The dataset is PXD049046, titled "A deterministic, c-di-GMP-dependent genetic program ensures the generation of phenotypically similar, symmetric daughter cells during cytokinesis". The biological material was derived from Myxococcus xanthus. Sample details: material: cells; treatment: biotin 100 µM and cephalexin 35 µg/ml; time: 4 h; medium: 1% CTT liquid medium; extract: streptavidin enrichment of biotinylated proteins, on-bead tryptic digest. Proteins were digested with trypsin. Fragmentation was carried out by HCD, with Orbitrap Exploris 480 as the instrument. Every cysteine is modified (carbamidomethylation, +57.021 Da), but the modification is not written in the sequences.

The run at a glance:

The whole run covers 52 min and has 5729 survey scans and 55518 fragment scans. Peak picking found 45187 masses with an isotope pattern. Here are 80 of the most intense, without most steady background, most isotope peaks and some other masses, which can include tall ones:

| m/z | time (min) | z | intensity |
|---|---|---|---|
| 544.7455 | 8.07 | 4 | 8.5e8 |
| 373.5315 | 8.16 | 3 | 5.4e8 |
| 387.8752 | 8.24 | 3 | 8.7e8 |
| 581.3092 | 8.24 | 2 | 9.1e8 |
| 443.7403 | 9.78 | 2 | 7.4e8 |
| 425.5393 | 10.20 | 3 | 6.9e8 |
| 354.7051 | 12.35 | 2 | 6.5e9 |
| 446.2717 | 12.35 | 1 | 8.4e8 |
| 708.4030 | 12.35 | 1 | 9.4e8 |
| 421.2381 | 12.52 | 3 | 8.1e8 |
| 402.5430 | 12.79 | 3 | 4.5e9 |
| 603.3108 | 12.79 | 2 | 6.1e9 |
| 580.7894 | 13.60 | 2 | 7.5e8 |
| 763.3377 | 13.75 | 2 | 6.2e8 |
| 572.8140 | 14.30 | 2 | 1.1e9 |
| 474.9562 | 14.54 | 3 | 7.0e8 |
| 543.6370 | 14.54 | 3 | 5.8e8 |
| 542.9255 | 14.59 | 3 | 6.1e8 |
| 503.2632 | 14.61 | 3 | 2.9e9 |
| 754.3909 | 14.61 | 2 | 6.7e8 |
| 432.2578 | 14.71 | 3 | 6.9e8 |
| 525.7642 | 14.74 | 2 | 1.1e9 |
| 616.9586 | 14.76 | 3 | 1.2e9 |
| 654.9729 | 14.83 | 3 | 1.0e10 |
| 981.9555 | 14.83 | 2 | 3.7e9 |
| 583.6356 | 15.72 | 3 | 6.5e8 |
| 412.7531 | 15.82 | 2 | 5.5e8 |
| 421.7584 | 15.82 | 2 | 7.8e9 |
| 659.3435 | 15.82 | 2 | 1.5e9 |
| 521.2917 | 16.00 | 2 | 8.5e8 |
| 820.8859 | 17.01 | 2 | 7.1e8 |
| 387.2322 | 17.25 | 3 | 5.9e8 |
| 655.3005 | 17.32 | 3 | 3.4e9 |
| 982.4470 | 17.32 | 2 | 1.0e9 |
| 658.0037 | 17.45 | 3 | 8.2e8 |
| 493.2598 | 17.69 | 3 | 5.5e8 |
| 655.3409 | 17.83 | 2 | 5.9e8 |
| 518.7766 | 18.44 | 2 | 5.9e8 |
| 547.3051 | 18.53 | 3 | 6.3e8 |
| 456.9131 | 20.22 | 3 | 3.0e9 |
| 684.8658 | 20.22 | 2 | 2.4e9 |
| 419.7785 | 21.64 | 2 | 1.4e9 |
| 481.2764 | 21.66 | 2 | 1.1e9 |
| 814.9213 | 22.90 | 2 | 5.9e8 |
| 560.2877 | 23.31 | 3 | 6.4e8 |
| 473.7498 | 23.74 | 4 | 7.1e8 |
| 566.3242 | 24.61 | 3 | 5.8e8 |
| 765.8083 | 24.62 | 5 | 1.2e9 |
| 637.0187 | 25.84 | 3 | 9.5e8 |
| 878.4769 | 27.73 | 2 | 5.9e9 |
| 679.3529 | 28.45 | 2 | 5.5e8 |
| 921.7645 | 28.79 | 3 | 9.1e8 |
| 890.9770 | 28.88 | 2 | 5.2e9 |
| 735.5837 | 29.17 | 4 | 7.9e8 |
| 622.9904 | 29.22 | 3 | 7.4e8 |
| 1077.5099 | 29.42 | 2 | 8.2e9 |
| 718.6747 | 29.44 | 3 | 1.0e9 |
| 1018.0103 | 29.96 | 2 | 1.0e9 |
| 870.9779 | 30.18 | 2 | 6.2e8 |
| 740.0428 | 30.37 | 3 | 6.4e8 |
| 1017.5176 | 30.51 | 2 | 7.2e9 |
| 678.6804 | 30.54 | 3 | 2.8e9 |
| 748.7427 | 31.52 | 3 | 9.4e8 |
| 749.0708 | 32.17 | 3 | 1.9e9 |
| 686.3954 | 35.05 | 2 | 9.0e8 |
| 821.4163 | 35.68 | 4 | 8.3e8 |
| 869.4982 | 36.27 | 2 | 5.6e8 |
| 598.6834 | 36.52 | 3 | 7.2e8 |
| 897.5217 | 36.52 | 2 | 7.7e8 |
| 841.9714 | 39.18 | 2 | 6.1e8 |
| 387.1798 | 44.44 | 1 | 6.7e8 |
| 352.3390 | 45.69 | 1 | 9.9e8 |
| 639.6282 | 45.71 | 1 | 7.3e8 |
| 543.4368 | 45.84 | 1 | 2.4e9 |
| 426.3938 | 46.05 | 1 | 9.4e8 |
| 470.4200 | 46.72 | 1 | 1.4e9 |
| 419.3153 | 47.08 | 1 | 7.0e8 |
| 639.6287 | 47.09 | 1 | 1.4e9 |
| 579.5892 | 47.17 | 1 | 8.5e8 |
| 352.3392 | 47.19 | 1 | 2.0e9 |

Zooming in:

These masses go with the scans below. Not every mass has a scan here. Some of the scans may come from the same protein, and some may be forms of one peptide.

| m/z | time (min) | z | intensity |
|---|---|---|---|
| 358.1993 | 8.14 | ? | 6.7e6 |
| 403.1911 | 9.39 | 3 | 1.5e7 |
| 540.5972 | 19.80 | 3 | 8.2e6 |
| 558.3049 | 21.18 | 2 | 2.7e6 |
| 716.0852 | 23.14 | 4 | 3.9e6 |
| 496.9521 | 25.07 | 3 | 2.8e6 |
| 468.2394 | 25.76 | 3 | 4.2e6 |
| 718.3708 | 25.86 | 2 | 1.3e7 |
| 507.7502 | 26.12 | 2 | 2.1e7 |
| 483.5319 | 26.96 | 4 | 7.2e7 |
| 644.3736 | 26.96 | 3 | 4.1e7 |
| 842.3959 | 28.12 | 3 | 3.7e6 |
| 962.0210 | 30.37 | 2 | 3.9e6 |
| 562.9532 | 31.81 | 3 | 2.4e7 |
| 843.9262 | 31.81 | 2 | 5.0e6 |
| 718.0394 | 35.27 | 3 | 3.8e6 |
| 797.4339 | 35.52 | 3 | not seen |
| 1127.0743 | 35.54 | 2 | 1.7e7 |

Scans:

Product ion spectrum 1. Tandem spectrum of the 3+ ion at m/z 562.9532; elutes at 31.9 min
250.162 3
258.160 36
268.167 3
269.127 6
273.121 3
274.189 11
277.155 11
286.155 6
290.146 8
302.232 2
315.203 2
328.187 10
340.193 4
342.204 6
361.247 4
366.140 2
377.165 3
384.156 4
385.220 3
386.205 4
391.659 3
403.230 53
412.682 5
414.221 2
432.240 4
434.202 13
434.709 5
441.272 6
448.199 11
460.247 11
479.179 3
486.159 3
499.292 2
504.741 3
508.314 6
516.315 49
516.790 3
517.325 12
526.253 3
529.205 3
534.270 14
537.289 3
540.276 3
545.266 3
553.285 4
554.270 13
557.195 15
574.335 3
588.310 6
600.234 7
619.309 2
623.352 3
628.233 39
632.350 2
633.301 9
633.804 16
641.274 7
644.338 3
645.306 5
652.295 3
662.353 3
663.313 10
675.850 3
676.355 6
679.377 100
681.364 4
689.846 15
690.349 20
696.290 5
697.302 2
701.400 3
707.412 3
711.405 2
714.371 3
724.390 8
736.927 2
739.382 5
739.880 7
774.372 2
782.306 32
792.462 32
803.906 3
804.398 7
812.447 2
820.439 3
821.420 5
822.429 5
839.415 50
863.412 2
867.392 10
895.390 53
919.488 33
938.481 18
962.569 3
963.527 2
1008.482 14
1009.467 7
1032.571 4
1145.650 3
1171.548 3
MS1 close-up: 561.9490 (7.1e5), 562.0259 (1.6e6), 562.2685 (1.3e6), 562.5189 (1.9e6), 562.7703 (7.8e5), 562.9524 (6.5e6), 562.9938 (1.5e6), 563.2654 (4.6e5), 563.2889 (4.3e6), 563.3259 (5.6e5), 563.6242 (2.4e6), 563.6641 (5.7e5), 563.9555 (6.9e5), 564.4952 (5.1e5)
Peptide candidates:
- GMCHAAPGIIYLLDR, 0.99
Source protein: succinate dehydrogenase (sdhA, Q1D6J1)
Labelled peaks: {"268.167": "PGI internal", "273.121": "y2-17", "277.155": "IY internal", "290.146": "y2", "340.193": "y5^2", "342.204": "LLD internal", "385.220": "y3-18", "386.205": "y3-17", "391.659": "b8^2", "403.230": "y3", "448.199": "b9^2", "486.159": "b4", "499.292": "y4-17", "504.741": "b10^2", "516.315": "y4", "529.205": "a5", "557.195": "b5", "600.234": "a6", "628.233": "b6", "633.804": "b12-18^2", "662.353": "y5-17", "679.377": "y5", "690.349": "b13-18^2", "782.306": "b8", "792.462": "y6", "867.392": "a9", "895.390": "b9", "962.569": "y8", "1008.482": "b10", "1171.548": "b11"}
Likely also present: TIVEVLIPDFKGVEK (3+), giving y6 707.412, y8 919.488, y9 1032.571, y10 1145.650

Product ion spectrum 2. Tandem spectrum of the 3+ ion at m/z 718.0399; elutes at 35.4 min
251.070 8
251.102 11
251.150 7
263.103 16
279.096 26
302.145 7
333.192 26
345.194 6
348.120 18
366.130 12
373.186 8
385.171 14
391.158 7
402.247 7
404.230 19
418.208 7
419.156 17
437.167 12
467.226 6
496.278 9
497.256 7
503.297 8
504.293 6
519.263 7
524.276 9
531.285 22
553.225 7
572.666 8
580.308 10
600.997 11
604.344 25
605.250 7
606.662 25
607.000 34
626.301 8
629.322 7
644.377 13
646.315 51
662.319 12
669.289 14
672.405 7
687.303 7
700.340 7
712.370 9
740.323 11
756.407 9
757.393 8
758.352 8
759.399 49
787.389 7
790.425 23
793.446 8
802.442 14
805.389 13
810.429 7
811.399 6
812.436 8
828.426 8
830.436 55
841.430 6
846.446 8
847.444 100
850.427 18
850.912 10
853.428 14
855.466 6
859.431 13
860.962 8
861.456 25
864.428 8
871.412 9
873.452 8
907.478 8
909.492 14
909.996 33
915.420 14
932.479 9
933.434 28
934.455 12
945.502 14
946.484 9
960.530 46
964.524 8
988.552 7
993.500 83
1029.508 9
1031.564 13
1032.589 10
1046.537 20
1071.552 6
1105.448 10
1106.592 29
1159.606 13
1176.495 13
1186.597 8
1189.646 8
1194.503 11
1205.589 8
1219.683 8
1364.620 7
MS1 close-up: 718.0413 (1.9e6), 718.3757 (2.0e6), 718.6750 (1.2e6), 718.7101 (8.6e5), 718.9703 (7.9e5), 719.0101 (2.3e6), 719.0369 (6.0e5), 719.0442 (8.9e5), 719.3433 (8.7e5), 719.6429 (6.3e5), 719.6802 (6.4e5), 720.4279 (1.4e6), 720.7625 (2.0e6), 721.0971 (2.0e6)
Peptide candidates:
- AFAGATTGQQLLYALDEQVR, 0.99
Source protein: succinate dehydrogenase (sdhA, Q1D6J1)
Labelled peaks: {"402.247": "y3", "418.208": "b5", "497.256": "y8^2", "519.263": "b6", "531.285": "y4", "646.315": "y5", "712.370": "precursor-17^3", "759.399": "y6", "805.389": "b9", "812.436": "y7-18", "830.436": "y7", "859.431": "y15-17^2", "915.420": "b10-18", "933.434": "b10", "993.500": "y8", "1029.508": "b11-17", "1046.537": "b11", "1106.592": "y9", "1159.606": "b12", "1219.683": "y10"}

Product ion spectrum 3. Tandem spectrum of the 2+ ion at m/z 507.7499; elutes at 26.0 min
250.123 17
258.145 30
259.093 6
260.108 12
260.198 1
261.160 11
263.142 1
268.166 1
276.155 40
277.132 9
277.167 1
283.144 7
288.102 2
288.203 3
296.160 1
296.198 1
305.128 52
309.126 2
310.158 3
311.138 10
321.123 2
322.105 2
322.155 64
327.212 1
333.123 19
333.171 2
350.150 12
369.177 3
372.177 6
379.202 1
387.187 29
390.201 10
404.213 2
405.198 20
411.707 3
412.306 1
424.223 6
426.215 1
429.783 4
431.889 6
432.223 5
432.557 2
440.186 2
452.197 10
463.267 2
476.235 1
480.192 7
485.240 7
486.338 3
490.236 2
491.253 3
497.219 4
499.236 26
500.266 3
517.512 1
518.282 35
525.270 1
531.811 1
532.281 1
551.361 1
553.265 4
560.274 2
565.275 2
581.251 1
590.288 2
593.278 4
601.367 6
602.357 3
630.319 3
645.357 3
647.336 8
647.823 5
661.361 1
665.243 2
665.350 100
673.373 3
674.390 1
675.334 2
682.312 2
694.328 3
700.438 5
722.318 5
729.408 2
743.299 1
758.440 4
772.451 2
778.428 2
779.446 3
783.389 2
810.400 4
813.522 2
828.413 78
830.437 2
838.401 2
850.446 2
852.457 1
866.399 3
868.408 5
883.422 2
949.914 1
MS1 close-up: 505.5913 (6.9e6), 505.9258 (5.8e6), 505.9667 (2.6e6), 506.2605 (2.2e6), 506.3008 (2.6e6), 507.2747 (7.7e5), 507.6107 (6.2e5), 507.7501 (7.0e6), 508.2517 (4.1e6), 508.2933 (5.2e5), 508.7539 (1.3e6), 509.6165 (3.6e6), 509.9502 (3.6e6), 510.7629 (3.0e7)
Peptide candidates:
- WYFLEEK, 0.99
Source protein: succinate dehydrogenase (sdhA, Q1D6J1)
Labelled peaks: {"258.145": "y2-18", "259.093": "EE internal", "261.160": "FL internal", "276.155": "y2", "283.144": "YF-28 internal", "311.138": "YF internal", "322.155": "a2", "350.150": "b2", "372.177": "LEE internal", "387.187": "y3-18", "390.201": "FLE internal", "405.198": "y3", "424.223": "YFL internal", "497.219": "b3", "499.236": "precursor-17^2", "518.282": "y4", "553.265": "YFLE internal", "647.336": "y5-18", "665.350": "y5", "810.400": "y6-18", "828.413": "y6"}

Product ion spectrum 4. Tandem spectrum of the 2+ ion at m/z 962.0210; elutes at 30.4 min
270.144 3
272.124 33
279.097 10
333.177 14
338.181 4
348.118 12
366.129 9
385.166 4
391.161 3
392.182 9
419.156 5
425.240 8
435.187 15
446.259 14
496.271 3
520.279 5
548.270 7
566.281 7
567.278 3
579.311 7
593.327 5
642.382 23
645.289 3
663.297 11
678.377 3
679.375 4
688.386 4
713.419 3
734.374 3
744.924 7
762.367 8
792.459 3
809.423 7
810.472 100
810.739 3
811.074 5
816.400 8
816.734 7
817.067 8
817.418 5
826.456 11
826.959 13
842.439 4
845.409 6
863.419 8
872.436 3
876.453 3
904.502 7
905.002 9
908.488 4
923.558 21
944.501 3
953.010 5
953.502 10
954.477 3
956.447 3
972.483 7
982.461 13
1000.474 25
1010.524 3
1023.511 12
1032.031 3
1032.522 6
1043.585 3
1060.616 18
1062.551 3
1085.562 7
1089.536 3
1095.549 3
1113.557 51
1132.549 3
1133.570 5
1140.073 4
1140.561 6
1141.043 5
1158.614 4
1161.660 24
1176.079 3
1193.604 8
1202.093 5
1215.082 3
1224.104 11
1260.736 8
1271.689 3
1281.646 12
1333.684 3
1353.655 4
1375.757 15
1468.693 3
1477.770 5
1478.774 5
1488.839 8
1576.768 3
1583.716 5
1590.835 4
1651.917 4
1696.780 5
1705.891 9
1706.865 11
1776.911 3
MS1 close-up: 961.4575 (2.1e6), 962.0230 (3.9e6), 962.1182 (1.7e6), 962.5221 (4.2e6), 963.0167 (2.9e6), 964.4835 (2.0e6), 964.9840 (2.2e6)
Peptide candidates:
- DGVYLDVTHIPAPVLDAK, 0.90
Source protein: succinate dehydrogenase (sdhA, Q1D6J1)
Labelled peaks: {"272.124": "b3", "333.177": "y3", "338.181": "VTH internal", "392.182": "YLD internal", "425.240": "PVLD internal", "435.187": "b4", "446.259": "y4", "520.279": "a5", "548.270": "b5", "593.327": "PAPVLD internal", "642.382": "y6", "645.289": "b6-18", "663.297": "b6", "679.375": "y13-18^2", "688.386": "y13^2", "713.419": "y7", "734.374": "a7", "744.924": "y14^2", "762.367": "b7", "792.459": "y8-18", "810.472": "y8", "826.456": "y15^2", "826.959": "y15^2+i", "845.409": "b8-18", "863.419": "b8", "904.502": "y17^2", "905.002": "y17^2+i", "923.558": "y9", "953.010": "precursor-18^2", "953.502": "precursor-17^2", "972.483": "a9", "982.461": "b9-18", "1000.474": "b9", "1043.585": "y10-17", "1060.616": "y10", "1085.562": "a10", "1095.549": "b10-18", "1113.557": "b10", "1161.660": "y11", "1260.736": "y12", "1281.646": "b12", "1375.757": "y13", "1477.770": "b14", "1478.774": "b14+i", "1488.839": "y14", "1651.917": "y15", "1705.891": "b16", "1776.911": "b17"}

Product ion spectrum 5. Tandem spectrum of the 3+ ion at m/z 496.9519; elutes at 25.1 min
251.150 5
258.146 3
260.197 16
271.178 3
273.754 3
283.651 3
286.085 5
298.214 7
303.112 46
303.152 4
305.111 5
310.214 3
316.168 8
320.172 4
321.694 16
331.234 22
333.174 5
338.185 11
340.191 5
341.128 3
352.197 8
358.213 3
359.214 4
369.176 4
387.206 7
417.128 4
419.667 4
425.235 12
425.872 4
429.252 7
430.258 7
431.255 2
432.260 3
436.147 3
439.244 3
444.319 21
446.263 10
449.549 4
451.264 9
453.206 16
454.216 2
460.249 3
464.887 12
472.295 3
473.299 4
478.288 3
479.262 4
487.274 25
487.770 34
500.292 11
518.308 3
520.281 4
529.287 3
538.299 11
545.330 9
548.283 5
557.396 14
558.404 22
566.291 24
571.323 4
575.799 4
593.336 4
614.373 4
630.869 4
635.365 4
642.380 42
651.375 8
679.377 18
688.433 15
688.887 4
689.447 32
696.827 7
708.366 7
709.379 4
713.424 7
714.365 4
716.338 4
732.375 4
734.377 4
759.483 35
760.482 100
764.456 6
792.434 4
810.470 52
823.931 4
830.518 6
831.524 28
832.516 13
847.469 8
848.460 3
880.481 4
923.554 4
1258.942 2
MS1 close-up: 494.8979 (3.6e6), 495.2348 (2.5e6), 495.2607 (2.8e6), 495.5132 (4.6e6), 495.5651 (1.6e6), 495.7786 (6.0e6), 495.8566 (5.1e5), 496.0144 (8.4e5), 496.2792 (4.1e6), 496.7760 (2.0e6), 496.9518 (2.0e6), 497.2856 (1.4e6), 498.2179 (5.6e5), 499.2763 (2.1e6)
Compared with scan 4, the neutral mass is about 434.19 Da lighter. Recurring here: that scan's y3, y4, y6, y7, y8 and y9. Shifted by that mass: scan 4's b9 to 566.291 (b5 here), b10 to 679.377 (b6 here), b12 to 847.469 (b8 here).
Peptide candidates:
- LDVTHIPAPVLDAK, 0.99
Source protein: succinate dehydrogenase (sdhA, Q1D6J1)
Labelled peaks: {"283.651": "b5^2", "310.214": "PVL internal", "321.694": "y6^2", "333.174": "y3", "340.191": "b6^2", "352.197": "THI internal", "446.263": "y4", "451.264": "VTHI internal", "453.206": "DVTH internal", "538.299": "a5", "545.330": "y5", "548.283": "b5-18", "566.291": "b5", "630.869": "y12^2", "642.380": "y6", "679.377": "b6", "713.424": "y7", "810.470": "y8", "847.469": "b8", "923.554": "y9"}

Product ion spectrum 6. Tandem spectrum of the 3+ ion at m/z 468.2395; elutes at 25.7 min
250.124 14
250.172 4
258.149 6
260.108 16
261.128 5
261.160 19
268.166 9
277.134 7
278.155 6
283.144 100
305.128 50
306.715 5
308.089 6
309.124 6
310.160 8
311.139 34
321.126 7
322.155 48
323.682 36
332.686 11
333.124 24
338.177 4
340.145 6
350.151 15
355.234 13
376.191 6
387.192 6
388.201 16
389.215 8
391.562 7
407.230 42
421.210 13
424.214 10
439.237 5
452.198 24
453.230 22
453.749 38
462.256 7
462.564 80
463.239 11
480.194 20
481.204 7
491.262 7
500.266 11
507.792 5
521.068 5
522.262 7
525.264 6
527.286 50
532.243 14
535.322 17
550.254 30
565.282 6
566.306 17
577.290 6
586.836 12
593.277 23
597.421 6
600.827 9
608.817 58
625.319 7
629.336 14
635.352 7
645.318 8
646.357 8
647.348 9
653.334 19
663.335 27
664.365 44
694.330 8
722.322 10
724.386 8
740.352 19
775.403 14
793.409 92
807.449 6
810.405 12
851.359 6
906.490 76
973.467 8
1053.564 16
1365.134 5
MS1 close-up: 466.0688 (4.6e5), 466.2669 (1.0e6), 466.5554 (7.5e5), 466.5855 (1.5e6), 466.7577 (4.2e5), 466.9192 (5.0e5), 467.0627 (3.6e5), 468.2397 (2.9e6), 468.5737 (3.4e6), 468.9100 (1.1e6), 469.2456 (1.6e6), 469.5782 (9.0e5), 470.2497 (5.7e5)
Relative to scan 3, the neutral mass is about 388.21 Da heavier. The peaks in common include that scan's b2. Moved by the same mass: scan 3's y2 to 664.365 (y5 here), y3 to 793.409 (y6 here), y4 to 906.490 (y7 here), y5 to 1053.564 (y8 here).
Peptide candidates:
- WYFLEEKYPK, 0.99
Source protein: succinate dehydrogenase (sdhA, Q1D6J1)
Labelled peaks: {"261.160": "FL internal", "268.166": "y4^2", "283.144": "YF-28 internal", "311.139": "YF internal", "322.155": "a2", "323.682": "y5-18^2", "332.686": "y5^2", "350.151": "b2", "388.201": "y6-18^2", "389.215": "y3-18", "407.230": "y3", "421.210": "EKY internal", "453.749": "y7^2", "462.564": "precursor-17^3", "527.286": "y8^2", "535.322": "y4", "550.254": "EEKY internal", "608.817": "y9^2", "646.357": "y5-18", "647.348": "y5-17", "664.365": "y5", "775.403": "y6-18", "793.409": "y6", "906.490": "y7", "1053.564": "y8"}

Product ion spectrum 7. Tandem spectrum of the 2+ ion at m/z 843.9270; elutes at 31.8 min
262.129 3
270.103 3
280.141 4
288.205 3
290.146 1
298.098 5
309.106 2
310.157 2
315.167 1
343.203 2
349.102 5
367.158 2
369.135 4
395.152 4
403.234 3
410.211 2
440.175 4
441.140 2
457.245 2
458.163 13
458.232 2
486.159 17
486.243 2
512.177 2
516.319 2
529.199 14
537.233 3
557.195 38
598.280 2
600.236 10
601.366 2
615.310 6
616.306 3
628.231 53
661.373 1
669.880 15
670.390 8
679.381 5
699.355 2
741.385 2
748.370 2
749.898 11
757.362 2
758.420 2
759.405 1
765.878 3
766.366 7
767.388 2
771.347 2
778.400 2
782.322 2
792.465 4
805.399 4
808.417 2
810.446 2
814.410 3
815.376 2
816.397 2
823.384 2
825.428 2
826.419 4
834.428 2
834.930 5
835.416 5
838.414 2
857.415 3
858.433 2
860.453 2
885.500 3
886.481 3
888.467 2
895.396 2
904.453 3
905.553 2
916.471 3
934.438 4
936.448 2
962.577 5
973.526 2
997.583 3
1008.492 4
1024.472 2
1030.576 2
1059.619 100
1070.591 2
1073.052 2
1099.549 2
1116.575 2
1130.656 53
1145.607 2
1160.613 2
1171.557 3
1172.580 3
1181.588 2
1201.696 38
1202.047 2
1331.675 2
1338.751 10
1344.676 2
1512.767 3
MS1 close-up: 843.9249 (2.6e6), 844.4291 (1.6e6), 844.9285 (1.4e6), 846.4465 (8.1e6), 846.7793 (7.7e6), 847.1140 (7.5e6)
Same neutral mass as scan 1, at another charge and at about the same time. Shared peaks include that scan's b10, b11, y2, y3, y4, y5, y6 and y8.
Peptide candidates:
- GMCHAAPGIIYLLDR, 0.99
Source protein: succinate dehydrogenase (sdhA, Q1D6J1)
Labelled peaks: {"270.103": "CH-28 internal", "280.141": "HAA internal", "290.146": "y2", "298.098": "CH internal", "349.102": "b3", "369.135": "CHA internal", "403.234": "y3", "440.175": "CHAA internal", "458.163": "a4", "486.159": "b4", "516.319": "y4", "557.195": "b5", "628.231": "b6", "661.373": "y5-18", "669.880": "y12^2", "679.381": "y5", "699.355": "b13^2", "741.385": "y13-17^2", "749.898": "y13^2", "782.322": "b8", "792.465": "y6", "834.930": "precursor-18^2", "835.416": "precursor-17^2", "895.396": "b9", "905.553": "y7", "962.577": "y8", "1008.492": "b10", "1059.619": "y9", "1130.656": "y10", "1171.557": "b11", "1201.696": "y11", "1338.751": "y12"}

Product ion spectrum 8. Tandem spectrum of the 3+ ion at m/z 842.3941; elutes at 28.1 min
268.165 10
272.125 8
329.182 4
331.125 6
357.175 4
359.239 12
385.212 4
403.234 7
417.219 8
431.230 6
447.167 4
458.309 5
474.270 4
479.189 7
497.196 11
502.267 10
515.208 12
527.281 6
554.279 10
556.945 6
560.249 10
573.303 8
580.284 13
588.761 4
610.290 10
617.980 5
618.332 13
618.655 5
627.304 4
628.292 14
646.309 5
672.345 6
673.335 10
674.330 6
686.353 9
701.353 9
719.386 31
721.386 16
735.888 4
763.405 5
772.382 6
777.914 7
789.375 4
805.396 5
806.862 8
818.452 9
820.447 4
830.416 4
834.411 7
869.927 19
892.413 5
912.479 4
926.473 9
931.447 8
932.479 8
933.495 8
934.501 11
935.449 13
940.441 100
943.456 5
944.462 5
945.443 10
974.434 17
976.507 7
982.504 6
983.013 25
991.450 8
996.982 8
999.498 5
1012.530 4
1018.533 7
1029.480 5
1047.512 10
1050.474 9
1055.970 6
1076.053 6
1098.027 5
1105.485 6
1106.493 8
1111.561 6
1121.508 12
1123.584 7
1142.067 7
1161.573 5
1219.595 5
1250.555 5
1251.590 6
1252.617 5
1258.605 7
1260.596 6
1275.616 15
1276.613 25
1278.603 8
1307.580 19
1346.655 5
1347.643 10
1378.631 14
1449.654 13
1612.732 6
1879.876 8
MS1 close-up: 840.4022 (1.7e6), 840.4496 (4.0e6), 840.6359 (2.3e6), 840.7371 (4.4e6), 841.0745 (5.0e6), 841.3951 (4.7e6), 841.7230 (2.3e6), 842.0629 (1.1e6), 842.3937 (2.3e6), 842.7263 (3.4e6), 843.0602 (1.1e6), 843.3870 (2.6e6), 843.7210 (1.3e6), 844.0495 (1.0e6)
Peptide candidates:
- N[Deamidated]QSTTIPGLYAAGEADYAFHGANR, 0.80
- NQ[Deamidated]STTIPGLYAAGEADYAFHGANR, 0.15
The doubt is over which residue is modified.
Source protein: succinate dehydrogenase (sdhA, Q1D6J1)
Labelled peaks for the leading candidate: {"268.165": "IPG internal", "331.125": "b3", "417.219": "y4", "431.230": "PGLY internal", "502.267": "PGLYA internal", "515.208": "b5-18", "554.279": "y5", "573.303": "PGLYAA internal", "628.292": "b6-18", "646.309": "b6", "701.353": "y6", "772.382": "y7", "806.862": "y15^2", "931.447": "y18-18^2", "935.449": "y8", "940.441": "y18^2", "996.982": "y19^2", "1047.512": "y20^2", "1050.474": "y9", "1098.027": "y21^2", "1121.508": "y10", "1250.555": "y11", "1258.605": "b13-17", "1275.616": "b13", "1307.580": "y12", "1378.631": "y13", "1449.654": "y14", "1612.732": "y15", "1879.876": "y18"}

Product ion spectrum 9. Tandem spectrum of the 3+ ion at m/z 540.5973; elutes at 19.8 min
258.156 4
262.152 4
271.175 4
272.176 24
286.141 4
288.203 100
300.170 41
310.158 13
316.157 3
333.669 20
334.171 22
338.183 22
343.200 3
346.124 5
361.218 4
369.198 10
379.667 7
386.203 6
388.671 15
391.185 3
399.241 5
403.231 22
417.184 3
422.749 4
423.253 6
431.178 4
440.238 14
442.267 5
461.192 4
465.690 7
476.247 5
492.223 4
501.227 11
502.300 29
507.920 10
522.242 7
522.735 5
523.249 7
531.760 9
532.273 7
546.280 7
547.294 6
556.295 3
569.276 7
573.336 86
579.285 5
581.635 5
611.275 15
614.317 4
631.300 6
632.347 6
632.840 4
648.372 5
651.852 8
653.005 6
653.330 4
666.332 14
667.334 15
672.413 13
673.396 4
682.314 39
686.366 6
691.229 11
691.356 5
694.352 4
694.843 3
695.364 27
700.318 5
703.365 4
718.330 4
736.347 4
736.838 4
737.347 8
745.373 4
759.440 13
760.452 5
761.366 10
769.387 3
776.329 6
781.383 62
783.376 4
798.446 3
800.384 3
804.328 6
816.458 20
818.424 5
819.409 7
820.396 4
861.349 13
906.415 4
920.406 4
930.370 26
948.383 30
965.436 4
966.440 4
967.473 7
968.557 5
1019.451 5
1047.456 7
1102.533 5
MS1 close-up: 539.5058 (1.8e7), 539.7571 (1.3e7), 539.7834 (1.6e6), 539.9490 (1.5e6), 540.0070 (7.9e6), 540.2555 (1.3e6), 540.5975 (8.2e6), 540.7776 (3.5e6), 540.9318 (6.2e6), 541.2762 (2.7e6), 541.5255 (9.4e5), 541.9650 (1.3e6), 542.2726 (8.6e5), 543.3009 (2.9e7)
Peptide candidates:
- DDSGRCIGSVAVDLR, 0.99
Source protein: succinate dehydrogenase (sdhA, Q1D6J1)
Labelled peaks: {"271.175": "y2-17", "286.141": "AVD internal", "288.203": "y2", "346.124": "b6^2", "386.203": "y3-17", "403.231": "y3", "431.178": "b8^2", "461.192": "SGRC internal", "465.690": "b9-18^2", "502.300": "y4", "573.336": "y5", "651.852": "y12^2", "672.413": "y6", "686.366": "y13-18^2", "695.364": "y13^2", "759.440": "y7", "798.446": "y8-18", "804.328": "b7", "816.458": "y8", "861.349": "b8", "930.370": "b9-18", "948.383": "b9", "1047.456": "b10"}
Likely also present: LWVAASDYR (2+), giving b2 300.170, y2 338.183, b3 399.241, y5 611.275, y6 682.314, y7 781.383

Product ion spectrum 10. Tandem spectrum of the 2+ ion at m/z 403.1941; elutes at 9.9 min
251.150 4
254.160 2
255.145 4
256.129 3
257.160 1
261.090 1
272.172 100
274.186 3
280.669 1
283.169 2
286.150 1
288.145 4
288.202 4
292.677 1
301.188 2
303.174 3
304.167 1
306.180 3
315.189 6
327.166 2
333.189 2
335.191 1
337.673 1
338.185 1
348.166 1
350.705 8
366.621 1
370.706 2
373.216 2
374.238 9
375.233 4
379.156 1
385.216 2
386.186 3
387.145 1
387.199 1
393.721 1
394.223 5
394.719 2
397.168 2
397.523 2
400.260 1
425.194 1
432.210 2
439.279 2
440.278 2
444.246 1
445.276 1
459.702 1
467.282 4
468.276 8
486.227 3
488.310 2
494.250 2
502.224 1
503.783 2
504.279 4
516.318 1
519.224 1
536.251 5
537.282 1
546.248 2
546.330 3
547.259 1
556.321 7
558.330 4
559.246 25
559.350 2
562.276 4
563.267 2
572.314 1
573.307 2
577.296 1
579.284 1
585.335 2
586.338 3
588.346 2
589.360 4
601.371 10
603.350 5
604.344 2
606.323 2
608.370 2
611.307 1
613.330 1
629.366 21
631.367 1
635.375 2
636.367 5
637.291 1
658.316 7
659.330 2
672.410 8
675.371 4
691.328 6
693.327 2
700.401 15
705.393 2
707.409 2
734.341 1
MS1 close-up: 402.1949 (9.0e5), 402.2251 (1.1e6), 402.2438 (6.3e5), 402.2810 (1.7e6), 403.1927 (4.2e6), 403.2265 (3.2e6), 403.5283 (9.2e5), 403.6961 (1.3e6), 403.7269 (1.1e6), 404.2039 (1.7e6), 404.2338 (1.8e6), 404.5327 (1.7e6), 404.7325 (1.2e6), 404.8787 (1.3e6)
Peptide candidates:
- FVGDDPR, 0.99
Source protein: succinate dehydrogenase (sdhA, Q1D6J1)
Labelled peaks: {"254.160": "y2-18", "255.145": "y2-17", "272.172": "y2", "304.167": "b3", "387.199": "y3", "502.224": "y4", "559.246": "y5", "658.316": "y6"}

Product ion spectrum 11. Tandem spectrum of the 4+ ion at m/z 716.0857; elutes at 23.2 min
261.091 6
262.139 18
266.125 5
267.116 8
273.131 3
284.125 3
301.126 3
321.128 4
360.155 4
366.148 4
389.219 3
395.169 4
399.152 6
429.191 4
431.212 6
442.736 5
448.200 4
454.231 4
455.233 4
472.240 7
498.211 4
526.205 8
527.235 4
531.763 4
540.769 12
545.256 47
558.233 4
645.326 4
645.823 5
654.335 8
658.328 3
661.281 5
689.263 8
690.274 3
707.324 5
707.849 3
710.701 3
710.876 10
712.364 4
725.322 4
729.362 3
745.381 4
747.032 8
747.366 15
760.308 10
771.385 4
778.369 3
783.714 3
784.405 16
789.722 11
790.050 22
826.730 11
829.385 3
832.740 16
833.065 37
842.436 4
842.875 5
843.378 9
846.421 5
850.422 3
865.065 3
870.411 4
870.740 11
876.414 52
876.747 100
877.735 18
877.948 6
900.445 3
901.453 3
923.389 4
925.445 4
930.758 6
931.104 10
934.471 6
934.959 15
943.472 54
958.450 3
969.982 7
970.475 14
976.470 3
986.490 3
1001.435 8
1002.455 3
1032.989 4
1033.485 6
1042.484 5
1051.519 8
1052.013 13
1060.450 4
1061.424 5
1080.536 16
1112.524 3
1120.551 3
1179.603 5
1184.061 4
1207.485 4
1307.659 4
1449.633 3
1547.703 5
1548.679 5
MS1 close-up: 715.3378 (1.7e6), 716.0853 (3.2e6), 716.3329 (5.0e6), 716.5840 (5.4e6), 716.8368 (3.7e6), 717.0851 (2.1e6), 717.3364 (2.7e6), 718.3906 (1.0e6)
Peptide candidates:
- AYMEGAHYANGEFIQVHPTSIPGEDK, 0.99
Source protein: succinate dehydrogenase (sdhA, Q1D6J1)
Labelled peaks: {"261.091": "ME internal", "262.139": "y2", "266.125": "GAH internal", "273.131": "y5^2", "284.125": "PGE internal", "366.148": "b3", "389.219": "FIQ internal", "395.169": "EGAH internal", "399.152": "PGED internal", "429.191": "GAHY internal", "448.200": "y4", "472.240": "y9^2", "531.763": "y10-18^2", "540.769": "y10^2", "545.256": "y5", "645.326": "y12-18^2", "645.823": "y12-17^2", "654.335": "y12^2", "710.876": "y13^2", "745.381": "y7", "747.032": "y20^3", "747.366": "y20^3+i", "760.308": "b7", "784.405": "y14^2", "789.722": "y22^3", "790.050": "y22^3+i", "829.385": "y8-17", "832.740": "y23^3", "846.421": "y8", "876.414": "y24^3", "876.747": "y24^3+i", "930.758": "y25^3", "934.471": "y17^2", "943.472": "y9", "969.982": "y18^2", "1051.519": "y19^2", "1052.013": "y19^2+i", "1080.536": "y10", "1179.603": "y11", "1184.061": "y22^2", "1307.659": "y12"}

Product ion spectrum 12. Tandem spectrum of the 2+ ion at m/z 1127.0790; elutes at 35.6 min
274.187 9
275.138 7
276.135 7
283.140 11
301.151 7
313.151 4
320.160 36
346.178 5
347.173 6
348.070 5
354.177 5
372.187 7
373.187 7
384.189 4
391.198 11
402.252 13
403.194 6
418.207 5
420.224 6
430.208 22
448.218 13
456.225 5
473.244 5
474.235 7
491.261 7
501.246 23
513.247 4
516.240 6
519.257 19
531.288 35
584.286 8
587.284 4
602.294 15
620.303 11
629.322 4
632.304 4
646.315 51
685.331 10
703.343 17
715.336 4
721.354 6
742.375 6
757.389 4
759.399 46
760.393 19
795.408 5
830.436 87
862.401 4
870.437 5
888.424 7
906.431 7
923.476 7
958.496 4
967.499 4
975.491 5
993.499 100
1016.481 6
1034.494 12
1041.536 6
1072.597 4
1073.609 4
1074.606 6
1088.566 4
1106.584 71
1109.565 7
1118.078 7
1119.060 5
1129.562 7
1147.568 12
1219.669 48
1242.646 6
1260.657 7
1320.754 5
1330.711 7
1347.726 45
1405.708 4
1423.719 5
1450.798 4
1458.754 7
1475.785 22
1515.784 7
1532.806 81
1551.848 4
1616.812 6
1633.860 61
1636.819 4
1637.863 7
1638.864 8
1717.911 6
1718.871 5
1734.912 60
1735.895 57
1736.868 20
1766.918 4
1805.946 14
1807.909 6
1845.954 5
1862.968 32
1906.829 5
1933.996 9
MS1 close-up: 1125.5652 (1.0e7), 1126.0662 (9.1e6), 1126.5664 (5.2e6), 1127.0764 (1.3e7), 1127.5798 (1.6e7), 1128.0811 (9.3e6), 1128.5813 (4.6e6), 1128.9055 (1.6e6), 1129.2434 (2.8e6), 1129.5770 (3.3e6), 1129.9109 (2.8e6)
Against scan 2, this peptide measures about 101.05 Da heavier. Recurring here: scan 2's y4, y5, y6, y7, y8, y9 and y10. Shifted by that mass: scan 2's b5 to 519.257 (b6 here), b6 to 620.303 (b7 here), b9 to 906.431 (b10 here), b10 to 1034.494 (b11 here), b11 to 1147.568 (b12 here).
Peptide candidates:
- TAFAGATTGQQLLYALDEQVR, 0.99
Source protein: succinate dehydrogenase (sdhA, Q1D6J1)
Labelled peaks: {"274.187": "y2", "276.135": "FAG internal", "301.151": "AGAT internal", "320.160": "b3", "347.173": "AFAG internal", "373.187": "b4-18", "391.198": "b4", "420.224": "a5", "430.208": "b5-18", "448.218": "b5", "491.261": "a6", "501.246": "b6-18", "519.257": "b6", "531.288": "y4", "602.294": "b7-18", "620.303": "b7", "646.315": "y5", "703.343": "b8-18", "721.354": "b8", "742.375": "y6-17", "759.399": "y6", "830.436": "y7", "888.424": "b10-18", "906.431": "b10", "923.476": "y17-17^2", "958.496": "y18-18^2", "967.499": "y18^2", "975.491": "y8-18", "993.499": "y8", "1016.481": "b11-18", "1034.494": "b11", "1088.566": "y9-18", "1106.584": "y9", "1118.078": "precursor-18^2", "1129.562": "b12-18", "1147.568": "b12", "1219.669": "y10", "1242.646": "b13-18", "1260.657": "b13", "1347.726": "y11", "1405.708": "b14-18", "1423.719": "b14", "1458.754": "y12-17", "1475.785": "y12", "1515.784": "y13-17", "1532.806": "y13", "1633.860": "y14", "1734.912": "y15", "1805.946": "y16", "1862.968": "y17", "1933.996": "y18"}

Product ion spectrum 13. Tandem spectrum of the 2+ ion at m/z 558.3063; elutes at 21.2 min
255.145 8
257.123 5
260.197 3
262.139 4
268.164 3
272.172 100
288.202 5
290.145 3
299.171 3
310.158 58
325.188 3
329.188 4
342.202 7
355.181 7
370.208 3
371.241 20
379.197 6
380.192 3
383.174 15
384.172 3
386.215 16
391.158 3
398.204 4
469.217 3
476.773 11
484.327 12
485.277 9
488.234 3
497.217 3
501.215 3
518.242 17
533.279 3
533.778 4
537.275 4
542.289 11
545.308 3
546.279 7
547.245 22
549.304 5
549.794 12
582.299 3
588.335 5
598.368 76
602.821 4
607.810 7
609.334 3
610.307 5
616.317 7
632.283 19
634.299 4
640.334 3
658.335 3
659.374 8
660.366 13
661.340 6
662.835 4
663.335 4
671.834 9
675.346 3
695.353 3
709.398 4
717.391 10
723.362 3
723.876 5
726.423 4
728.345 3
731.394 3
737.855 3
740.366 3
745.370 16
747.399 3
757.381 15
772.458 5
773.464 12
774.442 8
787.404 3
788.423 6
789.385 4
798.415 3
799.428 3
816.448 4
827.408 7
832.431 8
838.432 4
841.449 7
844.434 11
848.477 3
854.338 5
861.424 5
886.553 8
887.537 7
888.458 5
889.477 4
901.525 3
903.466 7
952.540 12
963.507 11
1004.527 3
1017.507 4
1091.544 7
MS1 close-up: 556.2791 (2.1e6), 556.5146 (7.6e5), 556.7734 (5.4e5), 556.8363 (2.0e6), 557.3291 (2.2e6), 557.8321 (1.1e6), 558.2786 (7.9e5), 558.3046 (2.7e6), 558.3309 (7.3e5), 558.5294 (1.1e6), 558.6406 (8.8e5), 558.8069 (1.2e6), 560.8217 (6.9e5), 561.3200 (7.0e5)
Peptide candidates:
- YK[Biotin]NLVPR, 0.90
Source protein: succinate dehydrogenase (sdhA, Q1D6J1)
Labelled peaks: {"255.145": "y2-17", "272.172": "y2", "371.241": "y3", "476.773": "y6^2", "484.327": "y4", "501.215": "b2-17", "518.242": "b2", "549.304": "precursor-18^2", "549.794": "precursor-17^2", "598.368": "y5", "632.283": "b3", "728.345": "b4-17", "745.370": "b4", "816.448": "a5", "827.408": "b5-17", "844.434": "b5", "952.540": "y6"}

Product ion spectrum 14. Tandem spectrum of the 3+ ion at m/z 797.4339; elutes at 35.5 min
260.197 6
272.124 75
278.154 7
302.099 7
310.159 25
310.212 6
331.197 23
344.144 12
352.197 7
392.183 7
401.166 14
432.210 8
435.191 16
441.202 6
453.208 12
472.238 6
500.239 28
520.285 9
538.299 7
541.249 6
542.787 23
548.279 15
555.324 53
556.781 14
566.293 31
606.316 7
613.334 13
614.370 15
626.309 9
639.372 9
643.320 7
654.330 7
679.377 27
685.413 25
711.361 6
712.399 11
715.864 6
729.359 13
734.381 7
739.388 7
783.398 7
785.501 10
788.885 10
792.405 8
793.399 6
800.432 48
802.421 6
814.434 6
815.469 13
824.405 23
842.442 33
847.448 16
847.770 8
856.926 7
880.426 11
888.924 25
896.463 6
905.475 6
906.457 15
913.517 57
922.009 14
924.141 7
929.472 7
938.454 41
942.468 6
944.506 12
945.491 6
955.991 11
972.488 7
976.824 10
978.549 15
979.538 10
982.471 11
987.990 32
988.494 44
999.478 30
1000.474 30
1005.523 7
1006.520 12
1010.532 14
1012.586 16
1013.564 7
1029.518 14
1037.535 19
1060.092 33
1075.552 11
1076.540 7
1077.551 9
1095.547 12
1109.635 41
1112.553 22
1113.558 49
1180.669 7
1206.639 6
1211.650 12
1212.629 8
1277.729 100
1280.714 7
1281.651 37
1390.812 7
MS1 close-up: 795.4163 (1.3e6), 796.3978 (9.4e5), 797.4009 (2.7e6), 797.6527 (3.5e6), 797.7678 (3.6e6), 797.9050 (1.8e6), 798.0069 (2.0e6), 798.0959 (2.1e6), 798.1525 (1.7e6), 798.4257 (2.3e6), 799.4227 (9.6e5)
Compared with scan 4, the neutral mass is about 467.25 Da heavier. Recurring here: that scan's b3, b4, b5, b9, b10 and b12. Moved by the same mass: that scan's y3 to 800.432 (y5 here), y4 to 913.517 (y6 here), y6 to 1109.635 (y8 here), y7 to 1180.669 (y9 here), y8 to 1277.729 (y10 here).
Peptide candidates:
- DGVYLDVTHIPAPVLDAK[Biotin]IK, 0.90
Source protein: succinate dehydrogenase (sdhA, Q1D6J1)
Labelled peaks: {"260.197": "y2", "272.124": "b3", "310.212": "PVL internal", "352.197": "THI internal", "392.183": "YLD internal", "435.191": "b4", "453.208": "DVTH internal", "548.279": "b5", "555.324": "y8^2", "614.370": "y3", "639.372": "y10^2", "654.330": "LDAK[Biotin] internal", "685.413": "y4", "739.388": "b14^2", "783.398": "y5-17", "800.432": "y5", "913.517": "y6", "922.009": "y15^2", "978.549": "y16^2", "982.471": "b9-18", "1000.474": "b9", "1012.586": "y7", "1060.092": "y17^2", "1095.547": "b10-18", "1109.635": "y8", "1113.558": "b10", "1180.669": "y9", "1277.729": "y10", "1281.651": "b12", "1390.812": "y11"}

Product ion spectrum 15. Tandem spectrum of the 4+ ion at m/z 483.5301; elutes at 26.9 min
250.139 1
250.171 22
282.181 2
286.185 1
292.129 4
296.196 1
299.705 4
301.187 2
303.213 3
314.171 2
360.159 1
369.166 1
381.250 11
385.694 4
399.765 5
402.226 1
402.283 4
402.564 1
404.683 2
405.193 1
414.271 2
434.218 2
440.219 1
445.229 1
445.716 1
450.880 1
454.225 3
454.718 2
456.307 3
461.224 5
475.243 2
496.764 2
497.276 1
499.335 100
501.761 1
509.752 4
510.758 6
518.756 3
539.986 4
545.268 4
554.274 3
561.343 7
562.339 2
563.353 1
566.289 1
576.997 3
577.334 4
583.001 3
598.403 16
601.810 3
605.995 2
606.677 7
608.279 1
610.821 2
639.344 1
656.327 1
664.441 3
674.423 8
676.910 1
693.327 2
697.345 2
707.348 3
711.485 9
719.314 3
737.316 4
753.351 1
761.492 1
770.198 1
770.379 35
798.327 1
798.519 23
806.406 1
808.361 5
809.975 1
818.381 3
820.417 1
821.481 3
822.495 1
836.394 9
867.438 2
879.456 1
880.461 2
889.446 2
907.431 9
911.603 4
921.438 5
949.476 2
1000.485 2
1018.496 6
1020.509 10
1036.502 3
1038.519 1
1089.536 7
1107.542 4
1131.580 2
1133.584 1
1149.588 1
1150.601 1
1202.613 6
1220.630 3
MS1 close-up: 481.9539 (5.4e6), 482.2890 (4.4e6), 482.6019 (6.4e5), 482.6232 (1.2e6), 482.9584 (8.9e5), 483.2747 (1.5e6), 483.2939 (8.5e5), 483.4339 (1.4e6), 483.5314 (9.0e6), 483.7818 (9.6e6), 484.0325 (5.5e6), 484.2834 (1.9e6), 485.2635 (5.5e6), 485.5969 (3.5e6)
Peptide candidates:
- LAEAGHQVDVLSLVPVKR, 0.99
Source protein: succinate dehydrogenase (sdhA, Q1D6J1)
Labelled peaks: {"250.171": "y4^2", "286.185": "y2-17", "296.196": "VPV internal", "299.705": "y5^2", "303.213": "y2", "314.171": "b3", "399.765": "y7^2", "402.283": "y3", "456.307": "y8^2", "461.224": "b9^2", "499.335": "y4", "510.758": "b10^2", "539.986": "y15^3", "563.353": "y10^2", "583.001": "y16^3", "598.403": "y5", "601.810": "b12-18^2", "606.677": "y17^3", "610.821": "b12^2", "676.910": "y12^2", "707.348": "b7", "711.485": "y6", "798.519": "y7", "806.406": "b8", "911.603": "y8", "921.438": "b9", "1020.509": "b10", "1133.584": "b11", "1202.613": "b12-18", "1220.630": "b12"}

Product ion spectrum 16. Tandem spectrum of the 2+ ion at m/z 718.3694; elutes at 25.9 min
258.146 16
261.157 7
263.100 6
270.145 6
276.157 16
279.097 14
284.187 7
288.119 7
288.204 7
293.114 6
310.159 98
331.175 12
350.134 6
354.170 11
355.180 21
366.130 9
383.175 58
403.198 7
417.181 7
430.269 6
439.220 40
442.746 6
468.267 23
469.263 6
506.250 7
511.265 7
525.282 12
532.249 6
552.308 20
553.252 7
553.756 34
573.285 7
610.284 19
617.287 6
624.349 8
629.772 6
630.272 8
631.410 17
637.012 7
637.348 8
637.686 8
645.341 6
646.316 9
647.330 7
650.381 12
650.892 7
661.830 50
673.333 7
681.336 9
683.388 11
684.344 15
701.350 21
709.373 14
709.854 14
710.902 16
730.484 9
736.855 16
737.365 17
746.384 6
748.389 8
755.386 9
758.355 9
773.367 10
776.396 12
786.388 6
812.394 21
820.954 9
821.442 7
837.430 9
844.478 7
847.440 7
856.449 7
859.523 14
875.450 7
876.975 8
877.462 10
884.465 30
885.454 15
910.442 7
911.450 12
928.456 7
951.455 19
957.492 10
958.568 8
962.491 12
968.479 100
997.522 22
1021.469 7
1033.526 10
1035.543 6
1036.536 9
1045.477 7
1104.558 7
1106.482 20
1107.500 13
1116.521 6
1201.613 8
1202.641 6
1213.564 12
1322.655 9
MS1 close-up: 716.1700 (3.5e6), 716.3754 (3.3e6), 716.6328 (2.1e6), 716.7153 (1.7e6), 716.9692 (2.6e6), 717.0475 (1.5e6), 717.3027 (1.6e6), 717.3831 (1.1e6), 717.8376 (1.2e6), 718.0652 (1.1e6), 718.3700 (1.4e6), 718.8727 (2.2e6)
Peptide candidates:
- IK[Biotin]GVMEIYEK, 0.90
Source protein: succinate dehydrogenase (sdhA, Q1D6J1)
Labelled peaks: {"258.146": "y2-18", "276.157": "y2", "417.181": "GVME internal", "439.220": "y3", "468.267": "b2", "525.282": "b3", "552.308": "y4", "624.349": "b4", "661.830": "y9^2", "681.336": "y5", "709.373": "precursor-18^2", "709.854": "precursor-17^2", "755.386": "b5", "812.394": "y6", "911.450": "y7", "951.455": "y8-17", "968.479": "y8", "997.522": "b7", "1322.655": "y9"}

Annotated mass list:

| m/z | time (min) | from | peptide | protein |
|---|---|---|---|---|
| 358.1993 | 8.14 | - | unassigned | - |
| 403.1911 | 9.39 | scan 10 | FVGDDPR | sdhA |
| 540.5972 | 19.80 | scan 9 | DDSGRCIGSVAVDLR | sdhA |
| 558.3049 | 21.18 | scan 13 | YK[Biotin]NLVPR | sdhA |
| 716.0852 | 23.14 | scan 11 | AYMEGAHYANGEFIQVHPTSIPGEDK | sdhA |
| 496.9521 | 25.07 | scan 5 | LDVTHIPAPVLDAK | sdhA |
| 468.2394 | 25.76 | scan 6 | WYFLEEKYPK | sdhA |
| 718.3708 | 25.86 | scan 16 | IK[Biotin]GVMEIYEK | sdhA |
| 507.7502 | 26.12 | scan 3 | WYFLEEK | sdhA |
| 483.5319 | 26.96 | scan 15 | LAEAGHQVDVLSLVPVKR | sdhA |
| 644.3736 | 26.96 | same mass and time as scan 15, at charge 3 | LAEAGHQVDVLSLVPVKR | sdhA |
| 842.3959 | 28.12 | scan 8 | N[Deamidated]QSTTIPGLYAAGEADYAFHGANR (site uncertain) | sdhA |
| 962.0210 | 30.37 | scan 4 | DGVYLDVTHIPAPVLDAK | sdhA |
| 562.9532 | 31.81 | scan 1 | GMCHAAPGIIYLLDR | sdhA |
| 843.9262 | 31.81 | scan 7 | GMCHAAPGIIYLLDR | sdhA |
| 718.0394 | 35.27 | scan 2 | AFAGATTGQQLLYALDEQVR | sdhA |
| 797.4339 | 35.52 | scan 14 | DGVYLDVTHIPAPVLDAK[Biotin]IK | sdhA |
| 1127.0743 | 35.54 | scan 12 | TAFAGATTGQQLLYALDEQVR | sdhA |

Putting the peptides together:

- Scans 1, 2, 3, 4, 5, 6, 7, 8, 9, 10, 11, 12, 13, 14, 15 and 16: 15 peptides of succinate dehydrogenase (sdhA, Q1D6J1). These scans cover residues 24-41, 86-100, 126-146, 168-182, 222-247, 283-299, 321-355 and 392-415 of its 626 residues.